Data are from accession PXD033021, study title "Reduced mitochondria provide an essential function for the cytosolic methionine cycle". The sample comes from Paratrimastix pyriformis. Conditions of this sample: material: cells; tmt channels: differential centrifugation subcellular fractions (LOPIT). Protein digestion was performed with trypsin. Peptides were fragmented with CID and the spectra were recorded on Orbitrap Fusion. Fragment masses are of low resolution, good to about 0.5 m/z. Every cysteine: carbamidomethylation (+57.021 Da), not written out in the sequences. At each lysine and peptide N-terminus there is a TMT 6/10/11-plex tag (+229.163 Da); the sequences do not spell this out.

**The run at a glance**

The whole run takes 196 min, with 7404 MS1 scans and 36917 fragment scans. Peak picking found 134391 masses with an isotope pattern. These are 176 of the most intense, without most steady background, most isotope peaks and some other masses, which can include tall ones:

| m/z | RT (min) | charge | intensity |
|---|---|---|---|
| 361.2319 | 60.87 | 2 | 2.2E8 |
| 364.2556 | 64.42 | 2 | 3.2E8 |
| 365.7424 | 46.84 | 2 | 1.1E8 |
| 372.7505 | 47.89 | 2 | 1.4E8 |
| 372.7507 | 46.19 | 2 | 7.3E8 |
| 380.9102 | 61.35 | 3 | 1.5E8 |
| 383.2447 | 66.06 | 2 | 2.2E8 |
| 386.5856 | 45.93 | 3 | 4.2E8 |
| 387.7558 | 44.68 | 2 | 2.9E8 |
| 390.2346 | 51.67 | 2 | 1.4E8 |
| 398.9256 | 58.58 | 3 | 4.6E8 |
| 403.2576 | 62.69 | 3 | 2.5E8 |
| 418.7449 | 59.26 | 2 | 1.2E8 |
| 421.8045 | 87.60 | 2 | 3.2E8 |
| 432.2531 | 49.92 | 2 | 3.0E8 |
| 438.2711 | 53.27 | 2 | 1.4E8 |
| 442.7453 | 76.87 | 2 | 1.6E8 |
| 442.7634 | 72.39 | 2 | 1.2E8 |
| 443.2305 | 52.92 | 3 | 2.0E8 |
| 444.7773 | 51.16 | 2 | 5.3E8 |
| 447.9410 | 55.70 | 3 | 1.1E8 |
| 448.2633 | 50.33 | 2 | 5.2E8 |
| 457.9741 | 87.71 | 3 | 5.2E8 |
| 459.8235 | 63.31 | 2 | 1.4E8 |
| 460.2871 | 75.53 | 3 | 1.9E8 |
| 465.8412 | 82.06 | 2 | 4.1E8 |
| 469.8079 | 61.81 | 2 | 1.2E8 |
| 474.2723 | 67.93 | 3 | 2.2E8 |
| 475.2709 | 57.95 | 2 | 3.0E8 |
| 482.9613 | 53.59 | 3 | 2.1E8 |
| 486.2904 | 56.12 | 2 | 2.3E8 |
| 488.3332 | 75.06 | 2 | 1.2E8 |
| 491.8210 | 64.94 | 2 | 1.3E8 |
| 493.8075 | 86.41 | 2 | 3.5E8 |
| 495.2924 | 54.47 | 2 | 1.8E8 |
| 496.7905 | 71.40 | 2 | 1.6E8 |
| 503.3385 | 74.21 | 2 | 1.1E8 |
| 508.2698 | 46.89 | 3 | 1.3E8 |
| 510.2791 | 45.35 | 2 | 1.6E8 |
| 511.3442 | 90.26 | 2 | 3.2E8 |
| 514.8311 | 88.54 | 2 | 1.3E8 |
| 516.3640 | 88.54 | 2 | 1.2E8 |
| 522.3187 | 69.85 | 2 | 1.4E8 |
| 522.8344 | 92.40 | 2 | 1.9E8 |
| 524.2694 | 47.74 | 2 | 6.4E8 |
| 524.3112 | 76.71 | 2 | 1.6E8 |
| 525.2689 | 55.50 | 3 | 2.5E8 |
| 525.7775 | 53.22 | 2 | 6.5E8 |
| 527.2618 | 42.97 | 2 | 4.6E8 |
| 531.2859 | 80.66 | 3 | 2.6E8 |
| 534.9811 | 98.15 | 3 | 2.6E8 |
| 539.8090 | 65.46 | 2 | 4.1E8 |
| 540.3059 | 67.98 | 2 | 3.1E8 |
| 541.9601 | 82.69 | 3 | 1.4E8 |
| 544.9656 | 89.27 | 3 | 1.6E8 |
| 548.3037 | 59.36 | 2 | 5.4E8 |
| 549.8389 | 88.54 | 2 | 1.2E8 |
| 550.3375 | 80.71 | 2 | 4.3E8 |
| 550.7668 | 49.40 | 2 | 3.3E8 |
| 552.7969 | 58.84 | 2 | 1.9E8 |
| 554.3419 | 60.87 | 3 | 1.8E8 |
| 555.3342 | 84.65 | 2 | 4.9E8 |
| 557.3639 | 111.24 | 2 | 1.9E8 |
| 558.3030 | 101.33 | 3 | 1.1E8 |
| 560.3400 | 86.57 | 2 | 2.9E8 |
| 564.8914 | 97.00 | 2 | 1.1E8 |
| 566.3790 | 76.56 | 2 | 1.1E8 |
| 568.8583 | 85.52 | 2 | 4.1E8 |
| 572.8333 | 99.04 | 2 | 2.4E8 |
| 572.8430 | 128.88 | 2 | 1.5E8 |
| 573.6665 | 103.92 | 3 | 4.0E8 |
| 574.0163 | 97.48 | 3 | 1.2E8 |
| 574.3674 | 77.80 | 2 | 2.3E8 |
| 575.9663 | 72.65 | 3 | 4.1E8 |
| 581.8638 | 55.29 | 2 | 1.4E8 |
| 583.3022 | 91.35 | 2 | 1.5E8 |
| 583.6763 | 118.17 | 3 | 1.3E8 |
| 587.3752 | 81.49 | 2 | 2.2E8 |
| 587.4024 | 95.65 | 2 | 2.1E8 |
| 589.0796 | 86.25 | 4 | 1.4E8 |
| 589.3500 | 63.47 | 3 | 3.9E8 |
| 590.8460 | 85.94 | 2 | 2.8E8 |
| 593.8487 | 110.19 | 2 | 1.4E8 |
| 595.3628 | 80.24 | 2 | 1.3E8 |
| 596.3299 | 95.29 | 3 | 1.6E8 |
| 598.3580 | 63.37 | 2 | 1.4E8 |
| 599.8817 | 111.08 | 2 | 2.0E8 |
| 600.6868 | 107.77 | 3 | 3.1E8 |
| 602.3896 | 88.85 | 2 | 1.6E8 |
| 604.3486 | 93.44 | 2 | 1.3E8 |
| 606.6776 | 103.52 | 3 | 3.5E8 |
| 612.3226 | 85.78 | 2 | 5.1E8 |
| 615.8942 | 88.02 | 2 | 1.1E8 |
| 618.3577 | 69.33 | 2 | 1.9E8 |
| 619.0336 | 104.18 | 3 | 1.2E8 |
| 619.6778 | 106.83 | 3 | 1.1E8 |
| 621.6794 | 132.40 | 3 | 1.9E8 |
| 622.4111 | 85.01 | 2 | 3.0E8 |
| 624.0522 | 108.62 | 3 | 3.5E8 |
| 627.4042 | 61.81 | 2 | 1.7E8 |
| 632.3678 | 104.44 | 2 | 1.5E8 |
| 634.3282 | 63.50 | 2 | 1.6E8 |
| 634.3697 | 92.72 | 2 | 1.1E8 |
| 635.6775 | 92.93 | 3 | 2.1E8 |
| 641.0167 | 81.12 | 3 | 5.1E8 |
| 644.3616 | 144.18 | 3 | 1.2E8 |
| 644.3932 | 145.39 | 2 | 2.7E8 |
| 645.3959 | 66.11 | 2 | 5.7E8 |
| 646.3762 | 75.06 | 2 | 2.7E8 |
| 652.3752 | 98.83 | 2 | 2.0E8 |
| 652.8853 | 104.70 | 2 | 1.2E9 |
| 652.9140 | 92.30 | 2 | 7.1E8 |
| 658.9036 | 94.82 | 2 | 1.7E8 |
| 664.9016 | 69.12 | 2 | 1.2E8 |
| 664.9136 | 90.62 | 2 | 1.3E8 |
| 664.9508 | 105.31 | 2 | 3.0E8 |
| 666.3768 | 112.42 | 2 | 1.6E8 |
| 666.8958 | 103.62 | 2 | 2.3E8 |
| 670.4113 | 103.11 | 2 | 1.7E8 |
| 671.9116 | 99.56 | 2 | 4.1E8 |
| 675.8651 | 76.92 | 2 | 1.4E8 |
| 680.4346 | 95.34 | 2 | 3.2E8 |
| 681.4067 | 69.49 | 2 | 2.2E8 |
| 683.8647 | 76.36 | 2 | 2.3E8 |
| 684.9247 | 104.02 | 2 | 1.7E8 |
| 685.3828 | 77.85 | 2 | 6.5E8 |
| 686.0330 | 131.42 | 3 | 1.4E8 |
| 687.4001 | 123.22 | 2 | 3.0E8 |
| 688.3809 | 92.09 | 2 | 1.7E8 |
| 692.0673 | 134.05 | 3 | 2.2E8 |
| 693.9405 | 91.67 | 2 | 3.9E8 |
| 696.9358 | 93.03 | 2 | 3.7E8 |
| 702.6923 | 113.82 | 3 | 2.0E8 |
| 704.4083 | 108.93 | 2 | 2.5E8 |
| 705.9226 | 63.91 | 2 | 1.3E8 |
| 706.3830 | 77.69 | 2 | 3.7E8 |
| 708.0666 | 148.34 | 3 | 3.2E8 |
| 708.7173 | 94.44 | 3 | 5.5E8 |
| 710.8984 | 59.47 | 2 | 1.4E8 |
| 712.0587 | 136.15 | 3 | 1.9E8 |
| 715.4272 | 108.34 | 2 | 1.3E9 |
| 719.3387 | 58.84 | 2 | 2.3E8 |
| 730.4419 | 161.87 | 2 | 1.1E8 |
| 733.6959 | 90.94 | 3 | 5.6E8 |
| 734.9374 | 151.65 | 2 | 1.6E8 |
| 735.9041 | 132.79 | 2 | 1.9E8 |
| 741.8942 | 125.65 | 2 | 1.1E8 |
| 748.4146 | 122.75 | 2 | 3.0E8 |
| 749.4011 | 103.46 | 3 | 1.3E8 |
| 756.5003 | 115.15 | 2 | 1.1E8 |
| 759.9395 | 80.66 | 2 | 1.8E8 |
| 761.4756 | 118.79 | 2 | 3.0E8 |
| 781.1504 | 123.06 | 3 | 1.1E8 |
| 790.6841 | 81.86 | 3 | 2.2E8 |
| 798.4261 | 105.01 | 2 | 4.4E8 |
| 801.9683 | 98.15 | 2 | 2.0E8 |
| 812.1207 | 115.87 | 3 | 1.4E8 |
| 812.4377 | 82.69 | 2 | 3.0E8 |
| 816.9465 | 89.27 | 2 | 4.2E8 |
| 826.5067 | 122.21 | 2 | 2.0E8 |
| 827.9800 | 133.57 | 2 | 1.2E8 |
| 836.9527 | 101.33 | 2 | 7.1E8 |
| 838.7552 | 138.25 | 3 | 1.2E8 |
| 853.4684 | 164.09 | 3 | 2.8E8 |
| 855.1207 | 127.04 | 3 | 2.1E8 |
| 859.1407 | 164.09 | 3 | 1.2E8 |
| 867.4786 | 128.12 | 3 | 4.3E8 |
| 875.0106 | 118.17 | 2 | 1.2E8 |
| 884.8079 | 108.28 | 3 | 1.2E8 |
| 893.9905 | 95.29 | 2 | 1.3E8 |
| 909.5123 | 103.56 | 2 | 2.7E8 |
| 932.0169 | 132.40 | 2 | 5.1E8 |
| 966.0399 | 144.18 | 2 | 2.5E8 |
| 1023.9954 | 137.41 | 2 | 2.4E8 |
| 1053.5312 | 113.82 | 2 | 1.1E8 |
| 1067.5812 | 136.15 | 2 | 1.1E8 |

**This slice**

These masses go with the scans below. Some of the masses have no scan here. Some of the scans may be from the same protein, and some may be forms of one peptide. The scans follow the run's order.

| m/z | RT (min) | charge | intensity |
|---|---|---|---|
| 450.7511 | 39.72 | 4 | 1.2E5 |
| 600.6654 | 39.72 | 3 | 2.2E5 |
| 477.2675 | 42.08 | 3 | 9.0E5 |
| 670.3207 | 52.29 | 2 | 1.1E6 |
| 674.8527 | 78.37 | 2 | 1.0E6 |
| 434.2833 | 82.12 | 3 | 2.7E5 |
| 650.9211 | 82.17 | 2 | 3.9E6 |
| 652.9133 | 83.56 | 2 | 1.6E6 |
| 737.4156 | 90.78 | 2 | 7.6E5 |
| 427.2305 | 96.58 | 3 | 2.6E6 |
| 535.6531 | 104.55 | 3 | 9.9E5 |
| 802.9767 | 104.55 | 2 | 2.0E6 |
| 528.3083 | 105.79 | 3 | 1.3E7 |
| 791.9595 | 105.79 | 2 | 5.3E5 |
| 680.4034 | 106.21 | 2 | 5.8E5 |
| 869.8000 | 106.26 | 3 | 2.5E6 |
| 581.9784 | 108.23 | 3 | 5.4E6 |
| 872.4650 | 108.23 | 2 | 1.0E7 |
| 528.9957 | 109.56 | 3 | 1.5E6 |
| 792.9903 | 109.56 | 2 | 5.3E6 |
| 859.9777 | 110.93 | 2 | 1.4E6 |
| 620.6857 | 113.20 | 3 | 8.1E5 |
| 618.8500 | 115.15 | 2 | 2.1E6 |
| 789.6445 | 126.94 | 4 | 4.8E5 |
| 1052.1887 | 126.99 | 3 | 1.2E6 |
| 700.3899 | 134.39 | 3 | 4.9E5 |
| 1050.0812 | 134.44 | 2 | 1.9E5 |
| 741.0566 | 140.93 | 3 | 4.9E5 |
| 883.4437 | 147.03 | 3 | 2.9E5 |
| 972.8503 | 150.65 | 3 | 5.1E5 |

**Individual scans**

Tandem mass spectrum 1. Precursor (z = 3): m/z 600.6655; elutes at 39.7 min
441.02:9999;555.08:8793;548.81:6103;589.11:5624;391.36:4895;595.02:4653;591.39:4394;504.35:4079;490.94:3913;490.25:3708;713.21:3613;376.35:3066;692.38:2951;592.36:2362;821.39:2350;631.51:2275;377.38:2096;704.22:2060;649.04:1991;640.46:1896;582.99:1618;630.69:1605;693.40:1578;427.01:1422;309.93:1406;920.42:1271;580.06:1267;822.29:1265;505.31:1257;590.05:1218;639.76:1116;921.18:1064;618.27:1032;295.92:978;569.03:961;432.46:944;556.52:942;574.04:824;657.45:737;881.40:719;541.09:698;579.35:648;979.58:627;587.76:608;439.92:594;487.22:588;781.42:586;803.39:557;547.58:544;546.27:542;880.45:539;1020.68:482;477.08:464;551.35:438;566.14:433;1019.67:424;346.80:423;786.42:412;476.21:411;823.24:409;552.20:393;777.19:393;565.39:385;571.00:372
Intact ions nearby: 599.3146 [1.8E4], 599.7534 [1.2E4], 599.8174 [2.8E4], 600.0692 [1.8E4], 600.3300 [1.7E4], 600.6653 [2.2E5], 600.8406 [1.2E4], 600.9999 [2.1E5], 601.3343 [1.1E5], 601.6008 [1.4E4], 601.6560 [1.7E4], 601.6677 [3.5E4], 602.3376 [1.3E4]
Candidate sequences:
- HNHYVVETSQK (99%)
From: Exosome complex exonuclease RRP40 (PAPYR_6377, A0ABQ8UJU9)
Identified fragments: 376.35 y1, 504.35 y2, 591.39 y3, 692.38 y4, 346.80 y4^2, 821.39 y5, 920.42 y6, 1019.67 y7, 618.27 b3, 309.93 b3^2, 781.42 b4, 391.36 b4^2, 880.45 b5, 441.02 b5^2, 979.58 b6, 490.25 b6^2, 555.08 b7^2, 649.04 b9^2, 713.21 b10^2, 582.99 y8-H2O^2, 595.02 precursor-H2O^3, 505.31 y2 iso1, 693.40 y4 iso1, 822.29 y5 iso1

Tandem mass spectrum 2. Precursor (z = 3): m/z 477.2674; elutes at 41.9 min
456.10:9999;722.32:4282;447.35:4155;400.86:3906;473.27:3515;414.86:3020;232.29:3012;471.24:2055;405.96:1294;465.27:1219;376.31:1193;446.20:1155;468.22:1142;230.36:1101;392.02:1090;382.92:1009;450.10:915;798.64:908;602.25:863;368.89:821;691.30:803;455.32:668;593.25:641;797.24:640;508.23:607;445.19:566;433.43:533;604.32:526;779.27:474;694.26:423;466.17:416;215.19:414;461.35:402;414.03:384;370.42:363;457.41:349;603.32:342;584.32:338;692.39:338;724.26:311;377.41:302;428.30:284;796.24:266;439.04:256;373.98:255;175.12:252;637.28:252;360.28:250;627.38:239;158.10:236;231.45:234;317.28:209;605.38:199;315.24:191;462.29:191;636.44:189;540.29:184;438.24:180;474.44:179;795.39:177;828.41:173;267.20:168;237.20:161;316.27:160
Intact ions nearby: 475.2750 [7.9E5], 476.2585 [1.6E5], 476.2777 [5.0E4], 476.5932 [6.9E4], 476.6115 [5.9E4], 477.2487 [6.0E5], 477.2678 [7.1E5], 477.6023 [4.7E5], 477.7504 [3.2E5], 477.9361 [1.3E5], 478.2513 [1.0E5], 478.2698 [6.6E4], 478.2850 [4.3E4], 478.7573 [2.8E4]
Candidate sequences:
- M[Oxidation]LNSHEPK (99%)
From: Vesicle-fusing ATPase (PAPYR_9960, A0ABQ8UCR1)
Identified fragments: 376.31 y1, 473.27 y2, 602.25 y3, 370.42 y4^2, 604.32 b3, 691.30 b4, 828.41 b5, 414.86 b5^2, 455.32 y2-H2O, 584.32 y3-H2O, 377.41 y1 iso1, 474.44 y2 iso1, 603.32 y3 iso1, 605.38 b3 iso1, 692.39 b4 iso1

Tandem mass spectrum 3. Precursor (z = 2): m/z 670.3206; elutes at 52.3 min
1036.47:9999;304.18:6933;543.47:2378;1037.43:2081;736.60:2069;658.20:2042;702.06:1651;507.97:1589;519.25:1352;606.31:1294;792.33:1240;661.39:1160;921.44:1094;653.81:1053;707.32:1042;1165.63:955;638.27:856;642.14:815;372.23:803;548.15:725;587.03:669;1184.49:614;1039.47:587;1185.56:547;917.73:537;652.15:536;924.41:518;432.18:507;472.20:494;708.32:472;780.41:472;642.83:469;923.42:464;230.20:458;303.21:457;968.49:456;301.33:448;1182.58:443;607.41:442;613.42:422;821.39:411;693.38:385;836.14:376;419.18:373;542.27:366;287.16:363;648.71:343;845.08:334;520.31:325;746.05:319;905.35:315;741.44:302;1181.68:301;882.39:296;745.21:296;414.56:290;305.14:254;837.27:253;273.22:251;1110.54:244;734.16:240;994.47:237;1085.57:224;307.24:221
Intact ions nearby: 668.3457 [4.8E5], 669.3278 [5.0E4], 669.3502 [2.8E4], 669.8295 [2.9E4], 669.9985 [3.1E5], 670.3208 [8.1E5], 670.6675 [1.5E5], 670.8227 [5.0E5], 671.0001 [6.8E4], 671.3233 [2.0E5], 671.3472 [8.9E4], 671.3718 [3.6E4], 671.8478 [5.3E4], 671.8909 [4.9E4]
Candidate sequences:
- AAFSGEEDER (99%)
From: Vesicle-fusing ATPase (PAPYR_9960, A0ABQ8UCR1)
Identified fragments: 304.18 y2, 419.18 y3, 548.15 y4, 821.39 y7, 968.49 y8, 1039.47 y9, 301.33 b1, 372.23 b2, 519.25 b3, 606.31 b4, 792.33 b6, 921.44 b7, 1036.47 b8, 1165.63 b9, 287.16 y2-NH3, 273.22 a1, 661.39 precursor-H2O^2, 607.41 b4 iso1, 1037.43 b8 iso1

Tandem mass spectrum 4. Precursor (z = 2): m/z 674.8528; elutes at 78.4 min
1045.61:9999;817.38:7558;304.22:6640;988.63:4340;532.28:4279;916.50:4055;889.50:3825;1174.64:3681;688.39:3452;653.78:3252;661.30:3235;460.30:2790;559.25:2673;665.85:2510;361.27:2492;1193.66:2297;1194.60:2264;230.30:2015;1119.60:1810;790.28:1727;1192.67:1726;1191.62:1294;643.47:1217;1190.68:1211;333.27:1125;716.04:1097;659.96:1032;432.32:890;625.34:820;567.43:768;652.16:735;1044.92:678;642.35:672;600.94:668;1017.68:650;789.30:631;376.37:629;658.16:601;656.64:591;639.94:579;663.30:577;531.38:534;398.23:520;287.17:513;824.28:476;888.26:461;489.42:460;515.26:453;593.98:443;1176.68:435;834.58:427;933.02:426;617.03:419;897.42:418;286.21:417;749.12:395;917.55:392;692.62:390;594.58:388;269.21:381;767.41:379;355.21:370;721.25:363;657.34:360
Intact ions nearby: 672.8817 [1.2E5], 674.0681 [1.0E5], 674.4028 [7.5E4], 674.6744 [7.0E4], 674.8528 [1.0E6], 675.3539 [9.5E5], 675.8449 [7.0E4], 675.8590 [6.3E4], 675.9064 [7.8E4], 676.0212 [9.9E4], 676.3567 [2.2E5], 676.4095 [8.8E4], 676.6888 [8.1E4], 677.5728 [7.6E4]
Candidate sequences:
- MVVEEVEER (99%)
From: Methyltransferase domain-containing protein (PAPYR_4292, A0ABQ8UNI1)
Identified fragments: 304.22 y2, 532.28 y4, 661.30 y5, 790.28 y6, 889.50 y7, 988.63 y8, 361.27 b1, 460.30 b2, 559.25 b3, 688.39 b4, 817.38 b5, 916.50 b6, 1045.61 b7, 1174.64 b8, 286.21 y2-H2O, 287.17 y2-NH3, 515.26 y4-NH3, 333.27 a1, 432.32 a2, 531.38 a3, 665.85 precursor-H2O^2, 917.55 b6 iso1

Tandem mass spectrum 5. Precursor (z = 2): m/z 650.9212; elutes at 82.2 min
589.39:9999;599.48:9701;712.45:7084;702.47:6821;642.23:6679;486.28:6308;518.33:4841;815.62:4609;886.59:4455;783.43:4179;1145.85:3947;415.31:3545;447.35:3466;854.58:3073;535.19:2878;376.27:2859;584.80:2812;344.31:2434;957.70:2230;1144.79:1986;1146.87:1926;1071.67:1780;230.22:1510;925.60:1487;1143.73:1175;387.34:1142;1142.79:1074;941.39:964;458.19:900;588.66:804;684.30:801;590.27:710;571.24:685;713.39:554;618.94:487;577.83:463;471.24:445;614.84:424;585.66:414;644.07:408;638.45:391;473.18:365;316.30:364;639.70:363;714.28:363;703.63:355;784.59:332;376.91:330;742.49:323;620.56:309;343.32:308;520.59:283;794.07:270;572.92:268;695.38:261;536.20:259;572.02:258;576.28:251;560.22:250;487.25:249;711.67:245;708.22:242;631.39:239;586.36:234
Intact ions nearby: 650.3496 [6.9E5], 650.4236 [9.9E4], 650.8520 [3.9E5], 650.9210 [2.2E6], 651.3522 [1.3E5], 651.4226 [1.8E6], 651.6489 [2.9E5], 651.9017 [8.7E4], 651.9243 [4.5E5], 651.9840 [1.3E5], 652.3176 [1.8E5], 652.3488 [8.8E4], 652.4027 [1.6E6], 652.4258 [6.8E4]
Candidate sequences:
- NAALIAAAK (99%)
From: Serine/threonine-protein kinase CTR1 (PAPYR_4122, A0ABQ8UKI7)
Identified fragments: 376.27 y1, 447.35 y2, 518.33 y3, 589.39 y4, 702.47 y5, 815.62 y6, 886.59 y7, 957.70 y8, 344.31 b1, 415.31 b2, 486.28 b3, 599.48 b4, 712.45 b5, 783.43 b6, 854.58 b7, 925.60 b8, 695.38 b5-NH3, 316.30 a1, 387.34 a2, 458.19 a3, 642.23 precursor-H2O^2, 487.25 b3 iso1, 590.27 y4 iso1, 703.63 y5 iso1, 713.39 b5 iso1, 784.59 b6 iso1

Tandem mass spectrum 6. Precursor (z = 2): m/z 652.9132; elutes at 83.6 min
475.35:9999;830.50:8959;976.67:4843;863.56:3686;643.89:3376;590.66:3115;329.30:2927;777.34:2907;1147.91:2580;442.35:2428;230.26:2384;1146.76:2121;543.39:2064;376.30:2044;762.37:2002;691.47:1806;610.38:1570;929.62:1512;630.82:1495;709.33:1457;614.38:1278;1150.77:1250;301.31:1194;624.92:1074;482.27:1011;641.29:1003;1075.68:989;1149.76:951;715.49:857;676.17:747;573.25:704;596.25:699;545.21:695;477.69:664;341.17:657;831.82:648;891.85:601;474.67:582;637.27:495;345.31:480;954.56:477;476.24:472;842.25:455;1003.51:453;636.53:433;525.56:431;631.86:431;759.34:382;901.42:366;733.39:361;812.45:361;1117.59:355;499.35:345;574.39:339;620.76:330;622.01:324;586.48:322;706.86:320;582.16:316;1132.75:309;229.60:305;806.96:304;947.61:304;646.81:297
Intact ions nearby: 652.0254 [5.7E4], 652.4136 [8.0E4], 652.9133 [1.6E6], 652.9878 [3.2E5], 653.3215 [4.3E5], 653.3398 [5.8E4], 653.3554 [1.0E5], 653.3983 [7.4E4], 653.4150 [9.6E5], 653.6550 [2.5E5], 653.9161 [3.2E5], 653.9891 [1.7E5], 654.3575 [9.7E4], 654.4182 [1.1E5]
Candidate sequences:
- VLTATDVK (99%)
From: Vesicle-fusing ATPase (PAPYR_9960, A0ABQ8UCR1)
Identified fragments: 376.30 y1, 475.35 y2, 691.47 y4, 762.37 y5, 863.56 y6, 976.67 y7, 329.30 b1, 442.35 b2, 543.39 b3, 614.38 b4, 715.49 b5, 830.50 b6, 929.62 b7, 812.45 b6-H2O, 301.31 a1, 586.48 a4, 643.89 precursor-H2O^2, 476.24 y2 iso1

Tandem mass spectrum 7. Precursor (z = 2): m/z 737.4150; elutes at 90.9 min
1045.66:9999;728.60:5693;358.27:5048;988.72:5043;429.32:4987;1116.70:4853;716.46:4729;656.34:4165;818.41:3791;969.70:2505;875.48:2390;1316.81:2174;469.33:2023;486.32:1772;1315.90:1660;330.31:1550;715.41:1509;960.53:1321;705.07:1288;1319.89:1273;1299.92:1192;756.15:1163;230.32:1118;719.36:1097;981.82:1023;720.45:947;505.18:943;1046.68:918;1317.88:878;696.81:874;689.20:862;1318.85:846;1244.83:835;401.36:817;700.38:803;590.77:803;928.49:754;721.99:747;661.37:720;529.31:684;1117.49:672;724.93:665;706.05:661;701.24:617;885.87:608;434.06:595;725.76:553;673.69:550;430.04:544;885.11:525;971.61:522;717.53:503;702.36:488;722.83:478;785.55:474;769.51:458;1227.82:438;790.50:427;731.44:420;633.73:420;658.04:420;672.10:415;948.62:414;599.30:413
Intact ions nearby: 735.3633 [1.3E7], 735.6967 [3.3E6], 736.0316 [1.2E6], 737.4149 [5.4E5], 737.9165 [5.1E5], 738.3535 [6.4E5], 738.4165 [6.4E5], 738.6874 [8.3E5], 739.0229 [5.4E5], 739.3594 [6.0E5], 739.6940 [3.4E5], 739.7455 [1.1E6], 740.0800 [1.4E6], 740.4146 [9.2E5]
Candidate sequences:
- QAPYEGIPTIR (99%)
From: Protein kinase domain-containing protein (PAPYR_1758, A0ABQ8UVR4)
Identified fragments: 486.32 y4, 599.30 y5, 656.34 y6, 785.55 y7, 948.62 y8, 1045.66 y9, 1116.70 y10, 358.27 b1, 429.32 b2, 689.20 b4, 818.41 b5, 875.48 b6, 988.72 b7, 1299.92 b10, 469.33 y4-NH3, 971.61 b7-NH3, 330.31 a1, 401.36 a2, 661.37 a4, 790.50 a5, 960.53 a7, 728.60 precursor-H2O^2, 1046.68 y9 iso1

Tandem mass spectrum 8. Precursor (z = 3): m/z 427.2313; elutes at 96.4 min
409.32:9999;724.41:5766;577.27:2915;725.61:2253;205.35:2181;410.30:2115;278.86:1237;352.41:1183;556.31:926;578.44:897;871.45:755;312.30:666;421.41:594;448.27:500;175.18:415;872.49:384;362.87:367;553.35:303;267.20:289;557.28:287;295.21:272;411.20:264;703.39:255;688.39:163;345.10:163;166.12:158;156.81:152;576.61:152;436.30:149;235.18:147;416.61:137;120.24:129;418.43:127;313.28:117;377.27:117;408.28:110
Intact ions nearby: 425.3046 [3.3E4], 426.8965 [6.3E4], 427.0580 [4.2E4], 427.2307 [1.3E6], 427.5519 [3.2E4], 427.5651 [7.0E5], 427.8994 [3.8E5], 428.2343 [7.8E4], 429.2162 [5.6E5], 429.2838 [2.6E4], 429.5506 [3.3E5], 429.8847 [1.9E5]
Candidate sequences:
- FAEFFPHR (99%)
From: Serine/threonine-protein kinase CTR1 (PAPYR_4122, A0ABQ8UKI7)
Identified fragments: 175.18 y1, 312.30 y2, 409.32 y3, 205.35 y3^2, 556.31 y4, 278.86 y4^2, 703.39 y5, 352.41 y5^2, 377.27 b1, 448.27 b2, 577.27 b3, 724.41 b4, 362.87 b4^2, 871.45 b5, 553.35 b7^2, 295.21 y2-NH3, 421.41 precursor-H2O^3, 410.30 y3 iso1, 557.28 y4 iso1, 578.44 b3 iso1, 872.49 b5 iso1

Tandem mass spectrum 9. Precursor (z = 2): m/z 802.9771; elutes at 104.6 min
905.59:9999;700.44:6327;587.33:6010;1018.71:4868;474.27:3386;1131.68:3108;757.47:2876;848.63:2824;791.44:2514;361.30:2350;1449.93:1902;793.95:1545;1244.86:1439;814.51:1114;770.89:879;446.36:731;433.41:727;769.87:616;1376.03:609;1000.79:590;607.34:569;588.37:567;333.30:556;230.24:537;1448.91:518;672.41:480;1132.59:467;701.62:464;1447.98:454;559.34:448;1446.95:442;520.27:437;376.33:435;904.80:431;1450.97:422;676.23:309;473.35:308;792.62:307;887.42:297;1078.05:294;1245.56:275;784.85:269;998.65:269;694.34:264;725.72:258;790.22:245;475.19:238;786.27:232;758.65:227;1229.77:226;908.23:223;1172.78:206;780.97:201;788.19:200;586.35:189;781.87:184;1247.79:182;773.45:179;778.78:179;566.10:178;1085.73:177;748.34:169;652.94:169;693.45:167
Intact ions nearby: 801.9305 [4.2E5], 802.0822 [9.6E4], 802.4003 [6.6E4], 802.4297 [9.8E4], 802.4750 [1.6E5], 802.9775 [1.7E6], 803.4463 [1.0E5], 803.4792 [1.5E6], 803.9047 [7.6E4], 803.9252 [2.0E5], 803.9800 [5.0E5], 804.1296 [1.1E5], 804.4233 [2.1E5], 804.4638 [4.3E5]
Candidate sequences:
- MILIGGPSSSGK (99%)
From: Serine/threonine-protein kinase CTR1 (PAPYR_4122, A0ABQ8UKI7)
Identified fragments: 376.33 y1, 433.41 y2, 520.27 y3, 607.34 y4, 694.34 y5, 791.44 y6, 848.63 y7, 905.59 y8, 1018.71 y9, 1131.68 y10, 1244.86 y11, 361.30 b1, 474.27 b2, 587.33 b3, 700.44 b4, 757.47 b5, 814.51 b6, 998.65 b8, 1172.78 b10, 1229.77 b11, 773.45 y6-H2O, 887.42 y8-H2O, 333.30 a1, 446.36 a2, 559.34 a3, 672.41 a4, 793.95 precursor-H2O^2, 475.19 b2 iso1, 588.37 b3 iso1, 701.62 b4 iso1, 758.65 b5 iso1, 792.62 y6 iso1, 1132.59 y10 iso1

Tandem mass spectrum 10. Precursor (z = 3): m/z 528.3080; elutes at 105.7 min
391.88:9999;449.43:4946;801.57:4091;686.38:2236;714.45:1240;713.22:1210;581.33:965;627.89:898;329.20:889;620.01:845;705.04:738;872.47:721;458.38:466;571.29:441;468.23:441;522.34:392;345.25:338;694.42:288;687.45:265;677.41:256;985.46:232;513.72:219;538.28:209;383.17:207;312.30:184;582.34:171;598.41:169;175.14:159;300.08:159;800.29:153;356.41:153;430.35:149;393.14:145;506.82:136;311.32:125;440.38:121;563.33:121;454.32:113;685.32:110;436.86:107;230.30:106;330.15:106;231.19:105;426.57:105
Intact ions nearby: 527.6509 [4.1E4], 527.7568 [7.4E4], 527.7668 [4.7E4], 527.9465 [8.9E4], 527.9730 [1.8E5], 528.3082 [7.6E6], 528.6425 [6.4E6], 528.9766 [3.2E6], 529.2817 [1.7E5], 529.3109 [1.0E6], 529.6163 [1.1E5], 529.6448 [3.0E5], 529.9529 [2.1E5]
Candidate sequences:
- DLIDDALLRPGR (99%)
From: Vesicle-fusing ATPase (PAPYR_9960, A0ABQ8UCR1)
Identified fragments: 329.20 y3, 391.88 y7^2, 449.43 y8^2, 620.01 y11^2, 345.25 b1, 458.38 b2, 571.29 b3, 686.38 b4, 801.57 b5, 872.47 b6, 985.46 b7, 627.89 b9^2, 705.04 b11^2, 468.23 y4-NH3, 581.33 y5-NH3, 694.42 y6-NH3, 522.34 precursor-H2O^3, 582.34 y5-NH3 iso1, 687.45 b4 iso1

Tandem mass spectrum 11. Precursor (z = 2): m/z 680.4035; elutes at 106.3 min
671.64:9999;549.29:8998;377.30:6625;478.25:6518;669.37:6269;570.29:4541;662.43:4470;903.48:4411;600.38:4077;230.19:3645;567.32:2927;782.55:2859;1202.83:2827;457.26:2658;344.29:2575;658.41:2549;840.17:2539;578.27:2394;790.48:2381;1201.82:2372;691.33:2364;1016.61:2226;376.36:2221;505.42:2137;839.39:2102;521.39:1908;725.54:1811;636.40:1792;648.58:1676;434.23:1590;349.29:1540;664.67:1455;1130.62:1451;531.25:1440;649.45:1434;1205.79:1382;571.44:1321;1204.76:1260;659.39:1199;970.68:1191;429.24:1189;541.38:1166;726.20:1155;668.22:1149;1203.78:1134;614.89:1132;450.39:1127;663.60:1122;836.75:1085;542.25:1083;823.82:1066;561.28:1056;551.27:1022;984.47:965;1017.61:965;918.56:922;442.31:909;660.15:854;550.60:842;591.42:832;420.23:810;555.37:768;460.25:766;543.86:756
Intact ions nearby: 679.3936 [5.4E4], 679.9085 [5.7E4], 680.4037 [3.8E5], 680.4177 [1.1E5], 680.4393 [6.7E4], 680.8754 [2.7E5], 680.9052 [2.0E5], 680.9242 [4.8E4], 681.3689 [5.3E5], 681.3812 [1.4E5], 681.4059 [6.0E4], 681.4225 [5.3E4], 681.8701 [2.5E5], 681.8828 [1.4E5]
Candidate sequences:
- NILVIGMTNR (99%)
From: Vesicle-fusing ATPase (PAPYR_9960, A0ABQ8UCR1)
Identified fragments: 578.27 y5, 691.33 y6, 790.48 y7, 903.48 y8, 1016.61 y9, 344.29 b1, 457.26 b2, 570.29 b3, 669.37 b4, 782.55 b5, 839.39 b6, 970.68 b7, 429.24 a2, 671.64 precursor-H2O^2, 571.44 b3 iso1, 1017.61 y9 iso1

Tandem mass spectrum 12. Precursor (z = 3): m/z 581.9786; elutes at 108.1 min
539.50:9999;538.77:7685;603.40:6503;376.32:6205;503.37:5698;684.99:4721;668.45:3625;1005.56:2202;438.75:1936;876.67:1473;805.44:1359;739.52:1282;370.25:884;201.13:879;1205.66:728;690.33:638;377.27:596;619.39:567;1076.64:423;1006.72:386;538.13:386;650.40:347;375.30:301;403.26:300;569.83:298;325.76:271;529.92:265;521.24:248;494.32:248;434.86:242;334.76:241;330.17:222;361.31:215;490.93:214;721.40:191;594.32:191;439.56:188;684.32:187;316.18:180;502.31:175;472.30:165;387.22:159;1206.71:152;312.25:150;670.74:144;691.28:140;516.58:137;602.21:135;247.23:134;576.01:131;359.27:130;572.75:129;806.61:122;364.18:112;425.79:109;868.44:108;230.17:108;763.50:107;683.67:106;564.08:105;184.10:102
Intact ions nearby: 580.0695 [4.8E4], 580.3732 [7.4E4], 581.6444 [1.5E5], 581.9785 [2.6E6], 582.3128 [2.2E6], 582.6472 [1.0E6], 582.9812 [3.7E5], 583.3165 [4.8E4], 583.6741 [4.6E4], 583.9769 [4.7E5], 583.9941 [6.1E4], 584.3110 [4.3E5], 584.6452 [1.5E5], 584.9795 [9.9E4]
Candidate sequences:
- ELFADAEAEYK (99%)
From: Vesicle-fusing ATPase (PAPYR_9960, A0ABQ8UCR1)
Identified fragments: 376.32 y1, 539.50 y2, 668.45 y3, 334.76 y3^2, 739.52 y4, 370.25 y4^2, 434.86 y5^2, 619.39 b3, 690.33 b4, 805.44 b5, 403.26 b5^2, 876.67 b6, 438.75 b6^2, 1005.56 b7, 503.37 b7^2, 1076.64 b8, 538.77 b8^2, 1205.66 b9, 603.40 b9^2, 684.99 b10^2, 650.40 y3-H2O, 494.32 b7-H2O^2, 529.92 b8-H2O^2, 377.27 y1 iso1, 691.28 b4 iso1, 806.61 b5 iso1, 1006.72 b7 iso1, 1206.71 b9 iso1

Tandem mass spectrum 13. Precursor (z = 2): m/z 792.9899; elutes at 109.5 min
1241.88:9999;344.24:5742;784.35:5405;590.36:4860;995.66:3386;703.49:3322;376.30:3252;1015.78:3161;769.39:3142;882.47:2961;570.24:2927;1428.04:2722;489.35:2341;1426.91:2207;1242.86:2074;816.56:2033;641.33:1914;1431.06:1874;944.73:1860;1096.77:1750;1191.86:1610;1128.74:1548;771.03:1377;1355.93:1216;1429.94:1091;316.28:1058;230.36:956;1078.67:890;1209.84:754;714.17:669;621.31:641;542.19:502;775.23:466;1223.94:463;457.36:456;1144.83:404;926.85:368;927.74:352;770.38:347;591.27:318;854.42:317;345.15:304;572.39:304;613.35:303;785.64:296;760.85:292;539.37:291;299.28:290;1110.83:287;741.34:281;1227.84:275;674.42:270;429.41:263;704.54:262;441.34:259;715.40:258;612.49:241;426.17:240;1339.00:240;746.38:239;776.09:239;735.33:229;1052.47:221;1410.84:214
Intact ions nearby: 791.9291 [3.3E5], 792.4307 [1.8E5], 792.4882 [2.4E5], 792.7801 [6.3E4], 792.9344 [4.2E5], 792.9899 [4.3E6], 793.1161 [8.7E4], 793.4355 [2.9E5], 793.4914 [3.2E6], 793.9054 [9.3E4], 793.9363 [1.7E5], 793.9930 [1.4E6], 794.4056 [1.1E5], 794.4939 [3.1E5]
Candidate sequences:
- NPEAQLLTLK (99%)
From: Vesicle-fusing ATPase (PAPYR_9960, A0ABQ8UCR1)
Identified fragments: 376.30 y1, 489.35 y2, 590.36 y3, 703.49 y4, 816.56 y5, 944.73 y6, 1015.78 y7, 1144.83 y8, 1241.88 y9, 621.31 y9^2, 344.24 b1, 441.34 b2, 570.24 b3, 641.33 b4, 769.39 b5, 882.47 b6, 995.66 b7, 1096.77 b8, 1209.84 b9, 572.39 y3-H2O, 1078.67 b8-H2O, 316.28 a1, 542.19 a3, 613.35 a4, 741.34 a5, 854.42 a6, 784.35 precursor-H2O^2, 591.27 y3 iso1, 704.54 y4 iso1, 770.38 b5 iso1, 1242.86 y9 iso1

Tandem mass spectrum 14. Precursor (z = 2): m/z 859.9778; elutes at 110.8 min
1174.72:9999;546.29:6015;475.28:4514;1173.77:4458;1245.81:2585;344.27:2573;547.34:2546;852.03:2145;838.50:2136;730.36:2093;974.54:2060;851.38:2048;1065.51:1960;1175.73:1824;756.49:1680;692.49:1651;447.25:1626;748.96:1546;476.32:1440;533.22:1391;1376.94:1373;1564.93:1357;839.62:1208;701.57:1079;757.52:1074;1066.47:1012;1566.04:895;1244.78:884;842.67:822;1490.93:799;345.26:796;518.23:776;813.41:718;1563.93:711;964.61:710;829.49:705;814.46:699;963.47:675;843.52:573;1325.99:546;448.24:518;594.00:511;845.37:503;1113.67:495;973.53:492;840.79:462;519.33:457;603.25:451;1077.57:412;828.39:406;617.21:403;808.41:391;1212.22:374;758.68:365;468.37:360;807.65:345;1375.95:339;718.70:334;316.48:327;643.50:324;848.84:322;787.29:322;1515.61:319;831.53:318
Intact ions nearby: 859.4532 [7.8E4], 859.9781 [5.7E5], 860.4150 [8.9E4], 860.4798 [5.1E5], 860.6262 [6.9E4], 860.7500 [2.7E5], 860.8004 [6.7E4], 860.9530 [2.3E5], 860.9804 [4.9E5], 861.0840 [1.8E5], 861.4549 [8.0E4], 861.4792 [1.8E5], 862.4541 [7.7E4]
Candidate sequences:
- NMAPLTPGTLVYGR (90%)
From: Exosome complex exonuclease RRP40 (PAPYR_6377, A0ABQ8UJU9)
Identified fragments: 963.47 y9, 1173.77 y11, 1244.78 y12, 344.27 b1, 475.28 b2, 546.29 b3, 643.50 b4, 756.49 b5, 447.25 a2, 518.23 a3, 829.49 a6, 547.34 b3 iso1, 757.52 b5 iso1

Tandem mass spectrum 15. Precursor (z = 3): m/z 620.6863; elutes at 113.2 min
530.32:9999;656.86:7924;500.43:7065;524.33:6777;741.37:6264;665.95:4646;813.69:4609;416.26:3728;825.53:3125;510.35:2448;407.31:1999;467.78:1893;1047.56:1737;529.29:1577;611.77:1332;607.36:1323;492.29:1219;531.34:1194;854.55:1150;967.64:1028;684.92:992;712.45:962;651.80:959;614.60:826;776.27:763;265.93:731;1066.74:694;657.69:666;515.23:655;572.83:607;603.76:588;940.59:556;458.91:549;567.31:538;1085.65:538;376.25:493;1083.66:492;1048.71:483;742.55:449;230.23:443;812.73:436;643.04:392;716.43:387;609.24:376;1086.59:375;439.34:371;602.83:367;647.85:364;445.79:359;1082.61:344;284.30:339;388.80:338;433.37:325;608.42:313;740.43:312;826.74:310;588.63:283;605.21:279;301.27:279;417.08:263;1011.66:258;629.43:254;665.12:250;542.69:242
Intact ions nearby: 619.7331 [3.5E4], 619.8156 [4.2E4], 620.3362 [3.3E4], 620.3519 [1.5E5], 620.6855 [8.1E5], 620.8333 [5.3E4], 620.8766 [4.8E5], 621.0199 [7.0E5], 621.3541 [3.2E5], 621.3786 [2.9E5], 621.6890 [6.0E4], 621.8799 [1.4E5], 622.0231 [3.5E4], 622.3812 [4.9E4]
Candidate sequences:
- FDFHTGLPSVPGK (99%)
From: Serine/threonine-protein kinase CTR1 (PAPYR_4122, A0ABQ8UKI7)
Identified fragments: 376.25 y1, 433.37 y2, 530.32 y3, 629.43 y4, 716.43 y5, 813.69 y6, 407.31 y6^2, 611.77 y10^2, 684.92 y11^2, 388.80 b4^2, 439.34 b5^2, 467.78 b6^2, 1047.56 b7, 524.33 b7^2, 572.83 b8^2, 665.95 b10^2, 416.26 y2-NH3, 607.36 b9-H2O^2, 656.86 b10-H2O^2, 492.29 b2 or y8^2, 614.60 precursor-H2O^3, 417.08 y2-NH3 iso1, 531.34 y3 iso1, 1048.71 b7 iso1

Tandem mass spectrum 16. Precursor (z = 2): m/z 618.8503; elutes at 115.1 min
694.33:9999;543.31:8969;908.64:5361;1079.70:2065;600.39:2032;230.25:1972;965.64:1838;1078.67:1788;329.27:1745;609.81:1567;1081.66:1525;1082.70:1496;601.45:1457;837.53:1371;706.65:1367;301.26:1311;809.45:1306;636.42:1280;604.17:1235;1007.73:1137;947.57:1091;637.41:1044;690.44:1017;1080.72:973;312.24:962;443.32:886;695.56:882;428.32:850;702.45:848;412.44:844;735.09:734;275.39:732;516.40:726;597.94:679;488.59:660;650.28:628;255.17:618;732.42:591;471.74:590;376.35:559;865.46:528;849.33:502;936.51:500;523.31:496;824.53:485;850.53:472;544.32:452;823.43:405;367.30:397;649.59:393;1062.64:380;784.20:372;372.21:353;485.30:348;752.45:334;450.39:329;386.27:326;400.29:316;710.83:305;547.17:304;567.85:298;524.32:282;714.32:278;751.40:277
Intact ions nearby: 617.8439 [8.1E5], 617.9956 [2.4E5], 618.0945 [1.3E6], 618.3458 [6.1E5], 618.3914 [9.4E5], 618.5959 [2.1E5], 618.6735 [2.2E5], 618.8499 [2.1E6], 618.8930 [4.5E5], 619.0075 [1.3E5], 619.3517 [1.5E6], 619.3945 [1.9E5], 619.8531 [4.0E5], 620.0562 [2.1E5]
Candidate sequences:
- VVDFFAGPR (99%)
From: Vesicle-fusing ATPase (PAPYR_9960, A0ABQ8UCR1)
Identified fragments: 694.33 y6, 809.45 y7, 428.32 b2, 543.31 b3, 690.44 b4, 837.53 b5, 965.64 b7, 1062.64 b8, 255.17 y2-NH3, 312.24 y3-NH3, 947.57 b7-H2O, 301.26 a1, 329.27 y3 or b1, 908.64 y8 or b6, 609.81 precursor-H2O^2, 544.32 b3 iso1

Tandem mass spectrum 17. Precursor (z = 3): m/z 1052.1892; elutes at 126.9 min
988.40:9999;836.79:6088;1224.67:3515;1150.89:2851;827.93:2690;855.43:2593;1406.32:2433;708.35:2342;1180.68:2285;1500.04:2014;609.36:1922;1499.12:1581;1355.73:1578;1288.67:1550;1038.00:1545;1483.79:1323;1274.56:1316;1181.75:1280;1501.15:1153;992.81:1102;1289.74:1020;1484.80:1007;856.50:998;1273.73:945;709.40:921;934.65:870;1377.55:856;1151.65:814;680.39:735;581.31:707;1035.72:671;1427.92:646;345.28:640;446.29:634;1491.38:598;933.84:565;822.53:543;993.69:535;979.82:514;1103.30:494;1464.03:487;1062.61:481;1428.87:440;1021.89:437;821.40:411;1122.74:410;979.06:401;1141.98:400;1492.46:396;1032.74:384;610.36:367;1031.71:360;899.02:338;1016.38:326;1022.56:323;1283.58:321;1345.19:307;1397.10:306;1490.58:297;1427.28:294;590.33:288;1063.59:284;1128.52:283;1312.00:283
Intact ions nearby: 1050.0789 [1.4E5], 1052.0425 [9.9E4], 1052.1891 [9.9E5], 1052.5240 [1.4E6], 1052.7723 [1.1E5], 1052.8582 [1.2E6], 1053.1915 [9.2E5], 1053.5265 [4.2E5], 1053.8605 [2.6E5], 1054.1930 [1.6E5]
Candidate sequences:
- DTYVFPLDSTDQVRPEQIACGMVQR (99%)
From: Vesicle-fusing ATPase (PAPYR_9960, A0ABQ8UCR1)
Identified fragments: 590.33 y5, 821.40 y7, 1062.61 y9, 1288.67 y11, 836.79 y14^2, 988.40 y17^2, 1150.89 y20^2, 1273.73 y22^2, 345.28 b1, 446.29 b2, 609.36 b3, 708.35 b4, 855.43 b5, 1180.68 b8, 1483.79 b11, 1377.55 b22^2, 979.06 y17-H2O^2, 1038.00 b16-H2O^2, 581.31 a3, 680.39 a4, 610.36 b3 iso1, 709.40 b4 iso1, 856.50 b5 iso1, 1063.59 y9 iso1, 1181.75 b8 iso1, 1289.74 y11 iso1, 1484.80 b11 iso1

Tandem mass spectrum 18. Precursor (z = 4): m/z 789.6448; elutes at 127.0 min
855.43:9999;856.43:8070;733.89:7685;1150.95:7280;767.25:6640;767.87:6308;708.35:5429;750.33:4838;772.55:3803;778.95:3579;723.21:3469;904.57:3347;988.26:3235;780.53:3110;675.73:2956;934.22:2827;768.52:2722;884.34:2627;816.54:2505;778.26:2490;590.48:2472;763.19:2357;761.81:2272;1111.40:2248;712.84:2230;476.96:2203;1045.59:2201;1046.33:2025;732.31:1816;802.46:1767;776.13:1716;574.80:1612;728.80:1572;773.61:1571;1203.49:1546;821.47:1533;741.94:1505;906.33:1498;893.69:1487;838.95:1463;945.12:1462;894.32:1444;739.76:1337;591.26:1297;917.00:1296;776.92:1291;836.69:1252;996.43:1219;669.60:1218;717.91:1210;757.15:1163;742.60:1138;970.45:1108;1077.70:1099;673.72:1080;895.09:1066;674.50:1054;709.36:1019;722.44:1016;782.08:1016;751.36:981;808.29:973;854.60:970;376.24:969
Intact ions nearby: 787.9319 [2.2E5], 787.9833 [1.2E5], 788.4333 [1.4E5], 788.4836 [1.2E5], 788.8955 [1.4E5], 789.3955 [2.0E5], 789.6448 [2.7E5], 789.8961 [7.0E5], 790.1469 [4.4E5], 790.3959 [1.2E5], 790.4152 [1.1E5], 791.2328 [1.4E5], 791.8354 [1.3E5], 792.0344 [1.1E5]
Candidate sequences:
- DTYVFPLDSTDQVRPEQIACGMVQR selected as M+1 (90%)
From: Vesicle-fusing ATPase (PAPYR_9960, A0ABQ8UCR1)
Identified fragments: 750.33 y6, 821.47 y7, 723.21 y12^2, 772.55 y13^2, 836.69 y14^2, 988.26 y17^2, 1045.59 y18^2, 1150.95 y20^2, 708.35 b4, 855.43 b5, 934.22 b14^2, 732.31 y6-H2O, 709.36 b4 iso1, 751.36 y6 iso1

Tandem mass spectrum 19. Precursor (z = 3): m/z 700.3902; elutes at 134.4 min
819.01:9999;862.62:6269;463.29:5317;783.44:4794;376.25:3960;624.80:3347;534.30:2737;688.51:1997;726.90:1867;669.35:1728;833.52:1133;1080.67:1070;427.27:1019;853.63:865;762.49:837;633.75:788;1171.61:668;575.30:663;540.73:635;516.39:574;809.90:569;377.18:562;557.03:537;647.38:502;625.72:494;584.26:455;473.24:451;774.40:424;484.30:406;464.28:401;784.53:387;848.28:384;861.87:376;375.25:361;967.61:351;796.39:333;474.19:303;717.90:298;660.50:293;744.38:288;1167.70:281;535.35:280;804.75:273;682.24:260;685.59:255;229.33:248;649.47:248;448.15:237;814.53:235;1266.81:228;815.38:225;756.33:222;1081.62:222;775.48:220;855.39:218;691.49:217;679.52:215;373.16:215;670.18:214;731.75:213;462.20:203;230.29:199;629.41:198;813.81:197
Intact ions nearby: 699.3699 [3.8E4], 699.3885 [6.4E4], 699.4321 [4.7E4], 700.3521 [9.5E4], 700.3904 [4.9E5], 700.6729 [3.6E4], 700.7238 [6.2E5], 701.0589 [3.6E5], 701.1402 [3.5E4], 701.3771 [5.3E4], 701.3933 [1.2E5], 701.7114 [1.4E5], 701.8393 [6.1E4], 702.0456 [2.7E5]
Candidate sequences:
- FASNFGGGLSVADLASK (99%)
From: Serine/threonine-protein kinase CTR1 (PAPYR_4122, A0ABQ8UKI7)
Identified fragments: 376.25 y1, 463.29 y2, 534.30 y3, 647.38 y4, 762.49 y5, 833.52 y6, 649.47 b4, 796.39 b5, 427.27 b6^2, 967.61 b8, 484.30 b8^2, 1080.67 b9, 540.73 b9^2, 1167.70 b10, 584.26 b10^2, 669.35 b12^2, 726.90 b13^2, 819.01 b15^2, 862.62 b16^2, 516.39 y3-H2O, 629.41 y4-H2O, 575.30 b10-H2O^2, 624.80 b11-H2O^2, 809.90 b15-H2O^2, 853.63 b16-H2O^2 or y16-NH3^2, 464.28 y2 iso1, 1081.62 b9 iso1

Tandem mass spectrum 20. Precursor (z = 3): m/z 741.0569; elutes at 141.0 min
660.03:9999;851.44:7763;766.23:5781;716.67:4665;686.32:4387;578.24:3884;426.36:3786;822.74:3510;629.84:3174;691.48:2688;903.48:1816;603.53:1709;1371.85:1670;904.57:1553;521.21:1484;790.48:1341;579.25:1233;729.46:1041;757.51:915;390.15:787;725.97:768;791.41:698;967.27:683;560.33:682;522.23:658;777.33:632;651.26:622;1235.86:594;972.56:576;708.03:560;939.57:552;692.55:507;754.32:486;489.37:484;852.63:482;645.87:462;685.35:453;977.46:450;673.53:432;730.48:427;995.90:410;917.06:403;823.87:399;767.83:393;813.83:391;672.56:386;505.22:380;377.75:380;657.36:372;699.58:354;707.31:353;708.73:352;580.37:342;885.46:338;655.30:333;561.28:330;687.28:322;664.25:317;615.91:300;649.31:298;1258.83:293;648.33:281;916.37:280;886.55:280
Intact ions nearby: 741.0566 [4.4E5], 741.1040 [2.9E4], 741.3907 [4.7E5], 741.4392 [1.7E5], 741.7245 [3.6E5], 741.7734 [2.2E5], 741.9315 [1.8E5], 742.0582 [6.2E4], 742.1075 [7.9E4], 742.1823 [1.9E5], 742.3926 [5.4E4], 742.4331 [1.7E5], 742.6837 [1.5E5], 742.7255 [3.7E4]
Relative to scan 11, the neutral mass is about 861.36 Da heavier. Recurring here: that scan's y5, y6, y7 and y8.
Candidate sequences:
- M[Oxidation]DGVESLNNILVIGMTNR (99%)
From: Vesicle-fusing ATPase (PAPYR_9960, A0ABQ8UCR1)
Identified fragments: 390.15 y3, 521.21 y4, 578.24 y5, 691.48 y6, 790.48 y7, 903.48 y8, 648.33 b4, 777.33 b5, 977.46 b7, 603.53 b9^2, 660.03 b10^2, 716.67 b11^2, 766.23 b12^2, 822.74 b13^2, 851.44 b14^2, 560.33 y5-H2O, 885.46 y8-H2O, 707.31 b11-H2O^2, 522.23 y4 iso1, 579.25 y5 iso1, 692.55 y6 iso1, 791.41 y7 iso1

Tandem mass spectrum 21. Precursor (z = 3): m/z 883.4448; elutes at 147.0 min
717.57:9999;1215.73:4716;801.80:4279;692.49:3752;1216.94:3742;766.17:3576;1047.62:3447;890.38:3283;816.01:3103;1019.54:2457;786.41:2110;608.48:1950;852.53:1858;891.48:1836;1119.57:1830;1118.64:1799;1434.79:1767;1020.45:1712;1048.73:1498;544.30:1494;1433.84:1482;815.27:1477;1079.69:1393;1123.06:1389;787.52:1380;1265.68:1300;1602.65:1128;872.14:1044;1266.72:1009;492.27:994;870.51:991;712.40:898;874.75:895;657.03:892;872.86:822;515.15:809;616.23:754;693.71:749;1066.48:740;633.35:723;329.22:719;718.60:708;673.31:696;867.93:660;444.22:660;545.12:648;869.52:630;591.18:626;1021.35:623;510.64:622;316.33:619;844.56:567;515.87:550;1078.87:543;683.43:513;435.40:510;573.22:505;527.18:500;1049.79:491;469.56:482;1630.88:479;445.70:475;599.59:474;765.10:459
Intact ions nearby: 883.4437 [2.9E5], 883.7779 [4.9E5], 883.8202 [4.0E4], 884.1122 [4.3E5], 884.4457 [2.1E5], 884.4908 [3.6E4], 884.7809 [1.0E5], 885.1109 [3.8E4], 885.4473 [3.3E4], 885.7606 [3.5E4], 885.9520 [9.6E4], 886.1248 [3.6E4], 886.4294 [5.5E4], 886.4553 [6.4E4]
Candidate sequences:
- DSALGLTCPAPAFVEPAMVDAMR (99%)
From: Methyltransferase domain-containing protein (PAPYR_4292, A0ABQ8UNI1)
Identified fragments: 492.27 y4, 890.38 y8, 445.70 y8^2, 1019.54 y9, 1118.64 y10, 1265.68 y11, 633.35 y11^2, 1433.84 y13, 717.57 y13^2, 801.80 y15^2, 673.31 b5, 786.41 b6, 1047.62 b8, 1215.73 b10, 608.48 b10^2, 657.03 b11^2, 692.49 b12^2, 766.17 b13^2, 869.52 b7-H2O, 683.43 b12-H2O^2, 787.52 b6 iso1, 891.48 y8 iso1, 1020.45 y9 iso1, 1048.73 b8 iso1, 1266.72 y11 iso1

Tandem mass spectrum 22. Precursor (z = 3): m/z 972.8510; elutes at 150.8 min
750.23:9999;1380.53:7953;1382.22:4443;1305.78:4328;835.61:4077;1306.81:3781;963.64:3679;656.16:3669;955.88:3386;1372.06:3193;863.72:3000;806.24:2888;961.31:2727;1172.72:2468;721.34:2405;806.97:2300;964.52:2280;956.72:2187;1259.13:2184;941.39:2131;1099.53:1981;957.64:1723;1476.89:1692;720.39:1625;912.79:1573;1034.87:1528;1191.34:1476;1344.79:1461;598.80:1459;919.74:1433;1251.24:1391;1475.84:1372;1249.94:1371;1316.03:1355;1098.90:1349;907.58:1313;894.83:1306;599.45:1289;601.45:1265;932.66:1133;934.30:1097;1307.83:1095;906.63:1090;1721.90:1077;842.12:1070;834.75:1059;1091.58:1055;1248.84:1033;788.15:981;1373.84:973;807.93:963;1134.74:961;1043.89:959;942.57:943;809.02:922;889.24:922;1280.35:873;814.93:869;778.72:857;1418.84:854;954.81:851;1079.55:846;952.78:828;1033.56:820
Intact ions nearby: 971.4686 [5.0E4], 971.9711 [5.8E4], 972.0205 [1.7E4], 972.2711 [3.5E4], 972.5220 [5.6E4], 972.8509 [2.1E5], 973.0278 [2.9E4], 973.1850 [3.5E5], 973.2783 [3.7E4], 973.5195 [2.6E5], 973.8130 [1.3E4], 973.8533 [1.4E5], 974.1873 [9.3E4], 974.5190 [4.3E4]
Candidate sequences:
- EGFKFENMGIGGLDNEFATILR (99%)
From: Vesicle-fusing ATPase (PAPYR_9960, A0ABQ8UCR1)
Identified fragments: 720.39 y6, 963.64 y8, 1248.84 y11, 1305.78 y12, 1418.84 y13, 1475.84 y14, 1251.24 y20^2, 656.16 b7^2, 750.23 b9^2, 863.72 b12^2, 1034.87 b15^2, 1099.53 b16^2, 1172.72 b17^2, 1259.13 b19^2, 1372.06 b21^2, 1249.94 b19-H2O^2, 834.75 y20^3 or b11^2, 964.52 y8 iso1, 1306.81 y12 iso1

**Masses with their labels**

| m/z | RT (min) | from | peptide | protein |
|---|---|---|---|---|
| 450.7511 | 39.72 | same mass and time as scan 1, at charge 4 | HNHYVVETSQK | Exosome complex exonuclease RRP40 (A0ABQ8UJU9) |
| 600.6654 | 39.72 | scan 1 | HNHYVVETSQK | Exosome complex exonuclease RRP40 (A0ABQ8UJU9) |
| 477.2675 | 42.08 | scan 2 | M[Oxidation]LNSHEPK | Vesicle-fusing ATPase (A0ABQ8UCR1) |
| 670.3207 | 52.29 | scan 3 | AAFSGEEDER | Vesicle-fusing ATPase (A0ABQ8UCR1) |
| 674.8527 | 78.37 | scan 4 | MVVEEVEER | Methyltransferase domain-containing protein (A0ABQ8UNI1) |
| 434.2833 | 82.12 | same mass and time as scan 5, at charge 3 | NAALIAAAK | Serine/threonine-protein kinase CTR1 (A0ABQ8UKI7) |
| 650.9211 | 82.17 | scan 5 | NAALIAAAK | Serine/threonine-protein kinase CTR1 (A0ABQ8UKI7) |
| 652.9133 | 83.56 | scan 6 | VLTATDVK | Vesicle-fusing ATPase (A0ABQ8UCR1) |
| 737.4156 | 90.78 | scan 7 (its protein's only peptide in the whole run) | QAPYEGIPTIR | Protein kinase domain-containing protein (A0ABQ8UVR4) (rests on one peptide) |
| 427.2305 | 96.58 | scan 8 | FAEFFPHR | Serine/threonine-protein kinase CTR1 (A0ABQ8UKI7) |
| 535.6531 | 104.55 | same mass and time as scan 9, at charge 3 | MILIGGPSSSGK | Serine/threonine-protein kinase CTR1 (A0ABQ8UKI7) |
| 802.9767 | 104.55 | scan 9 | MILIGGPSSSGK | Serine/threonine-protein kinase CTR1 (A0ABQ8UKI7) |
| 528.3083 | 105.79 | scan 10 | DLIDDALLRPGR | Vesicle-fusing ATPase (A0ABQ8UCR1) |
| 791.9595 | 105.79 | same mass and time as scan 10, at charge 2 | DLIDDALLRPGR | Vesicle-fusing ATPase (A0ABQ8UCR1) |
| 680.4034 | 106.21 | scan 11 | NILVIGMTNR | Vesicle-fusing ATPase (A0ABQ8UCR1) |
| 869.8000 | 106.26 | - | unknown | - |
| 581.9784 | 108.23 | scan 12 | ELFADAEAEYK | Vesicle-fusing ATPase (A0ABQ8UCR1) |
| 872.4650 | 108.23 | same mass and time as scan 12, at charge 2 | ELFADAEAEYK | Vesicle-fusing ATPase (A0ABQ8UCR1) |
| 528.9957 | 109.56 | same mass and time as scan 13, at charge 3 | NPEAQLLTLK | Vesicle-fusing ATPase (A0ABQ8UCR1) |
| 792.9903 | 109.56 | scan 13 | NPEAQLLTLK | Vesicle-fusing ATPase (A0ABQ8UCR1) |
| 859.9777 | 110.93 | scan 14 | NMAPLTPGTLVYGR | Exosome complex exonuclease RRP40 (A0ABQ8UJU9) |
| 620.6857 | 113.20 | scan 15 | FDFHTGLPSVPGK | Serine/threonine-protein kinase CTR1 (A0ABQ8UKI7) |
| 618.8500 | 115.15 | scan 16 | VVDFFAGPR | Vesicle-fusing ATPase (A0ABQ8UCR1) |
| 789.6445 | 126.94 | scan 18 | DTYVFPLDSTDQVRPEQIACGMVQR selected as M+1 | Vesicle-fusing ATPase (A0ABQ8UCR1) |
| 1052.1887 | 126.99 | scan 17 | DTYVFPLDSTDQVRPEQIACGMVQR | Vesicle-fusing ATPase (A0ABQ8UCR1) |
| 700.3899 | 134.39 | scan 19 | FASNFGGGLSVADLASK | Serine/threonine-protein kinase CTR1 (A0ABQ8UKI7) |
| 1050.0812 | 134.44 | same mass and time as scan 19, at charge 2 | FASNFGGGLSVADLASK | Serine/threonine-protein kinase CTR1 (A0ABQ8UKI7) |
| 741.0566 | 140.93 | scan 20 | M[Oxidation]DGVESLNNILVIGMTNR | Vesicle-fusing ATPase (A0ABQ8UCR1) |
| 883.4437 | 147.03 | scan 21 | DSALGLTCPAPAFVEPAMVDAMR | Methyltransferase domain-containing protein (A0ABQ8UNI1) |
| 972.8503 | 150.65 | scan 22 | EGFKFENMGIGGLDNEFATILR | Vesicle-fusing ATPase (A0ABQ8UCR1) |

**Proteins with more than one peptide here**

- Scans 1 and 14: 2 peptides of Exosome complex exonuclease RRP40 (PAPYR_6377, A0ABQ8UJU9). These scans cover residues 46-56 and 104-117 of its 1202 residues.
- Scans 2, 3, 6, 10, 11, 12, 13, 16, 17, 18, 20 and 22: 11 peptides of Vesicle-fusing ATPase (PAPYR_9960, A0ABQ8UCR1). These scans cover residues 9-18, 488-512, 540-548, 586-593, 634-643, 656-677, 721-728, 749-759, 803-820 and 822-833 of its 862 residues.
- Scans 4 and 21: 2 peptides of Methyltransferase domain-containing protein (PAPYR_4292, A0ABQ8UNI1). These scans cover residues 415-423 and 688-710 of its 887 residues.
- Scans 5, 8, 9, 15 and 19: 5 peptides of Serine/threonine-protein kinase CTR1 (PAPYR_4122, A0ABQ8UKI7). These scans cover residues 1591-1607, 2324-2331, 2598-2606, 2615-2626 and 2698-2710 of its 2880 residues.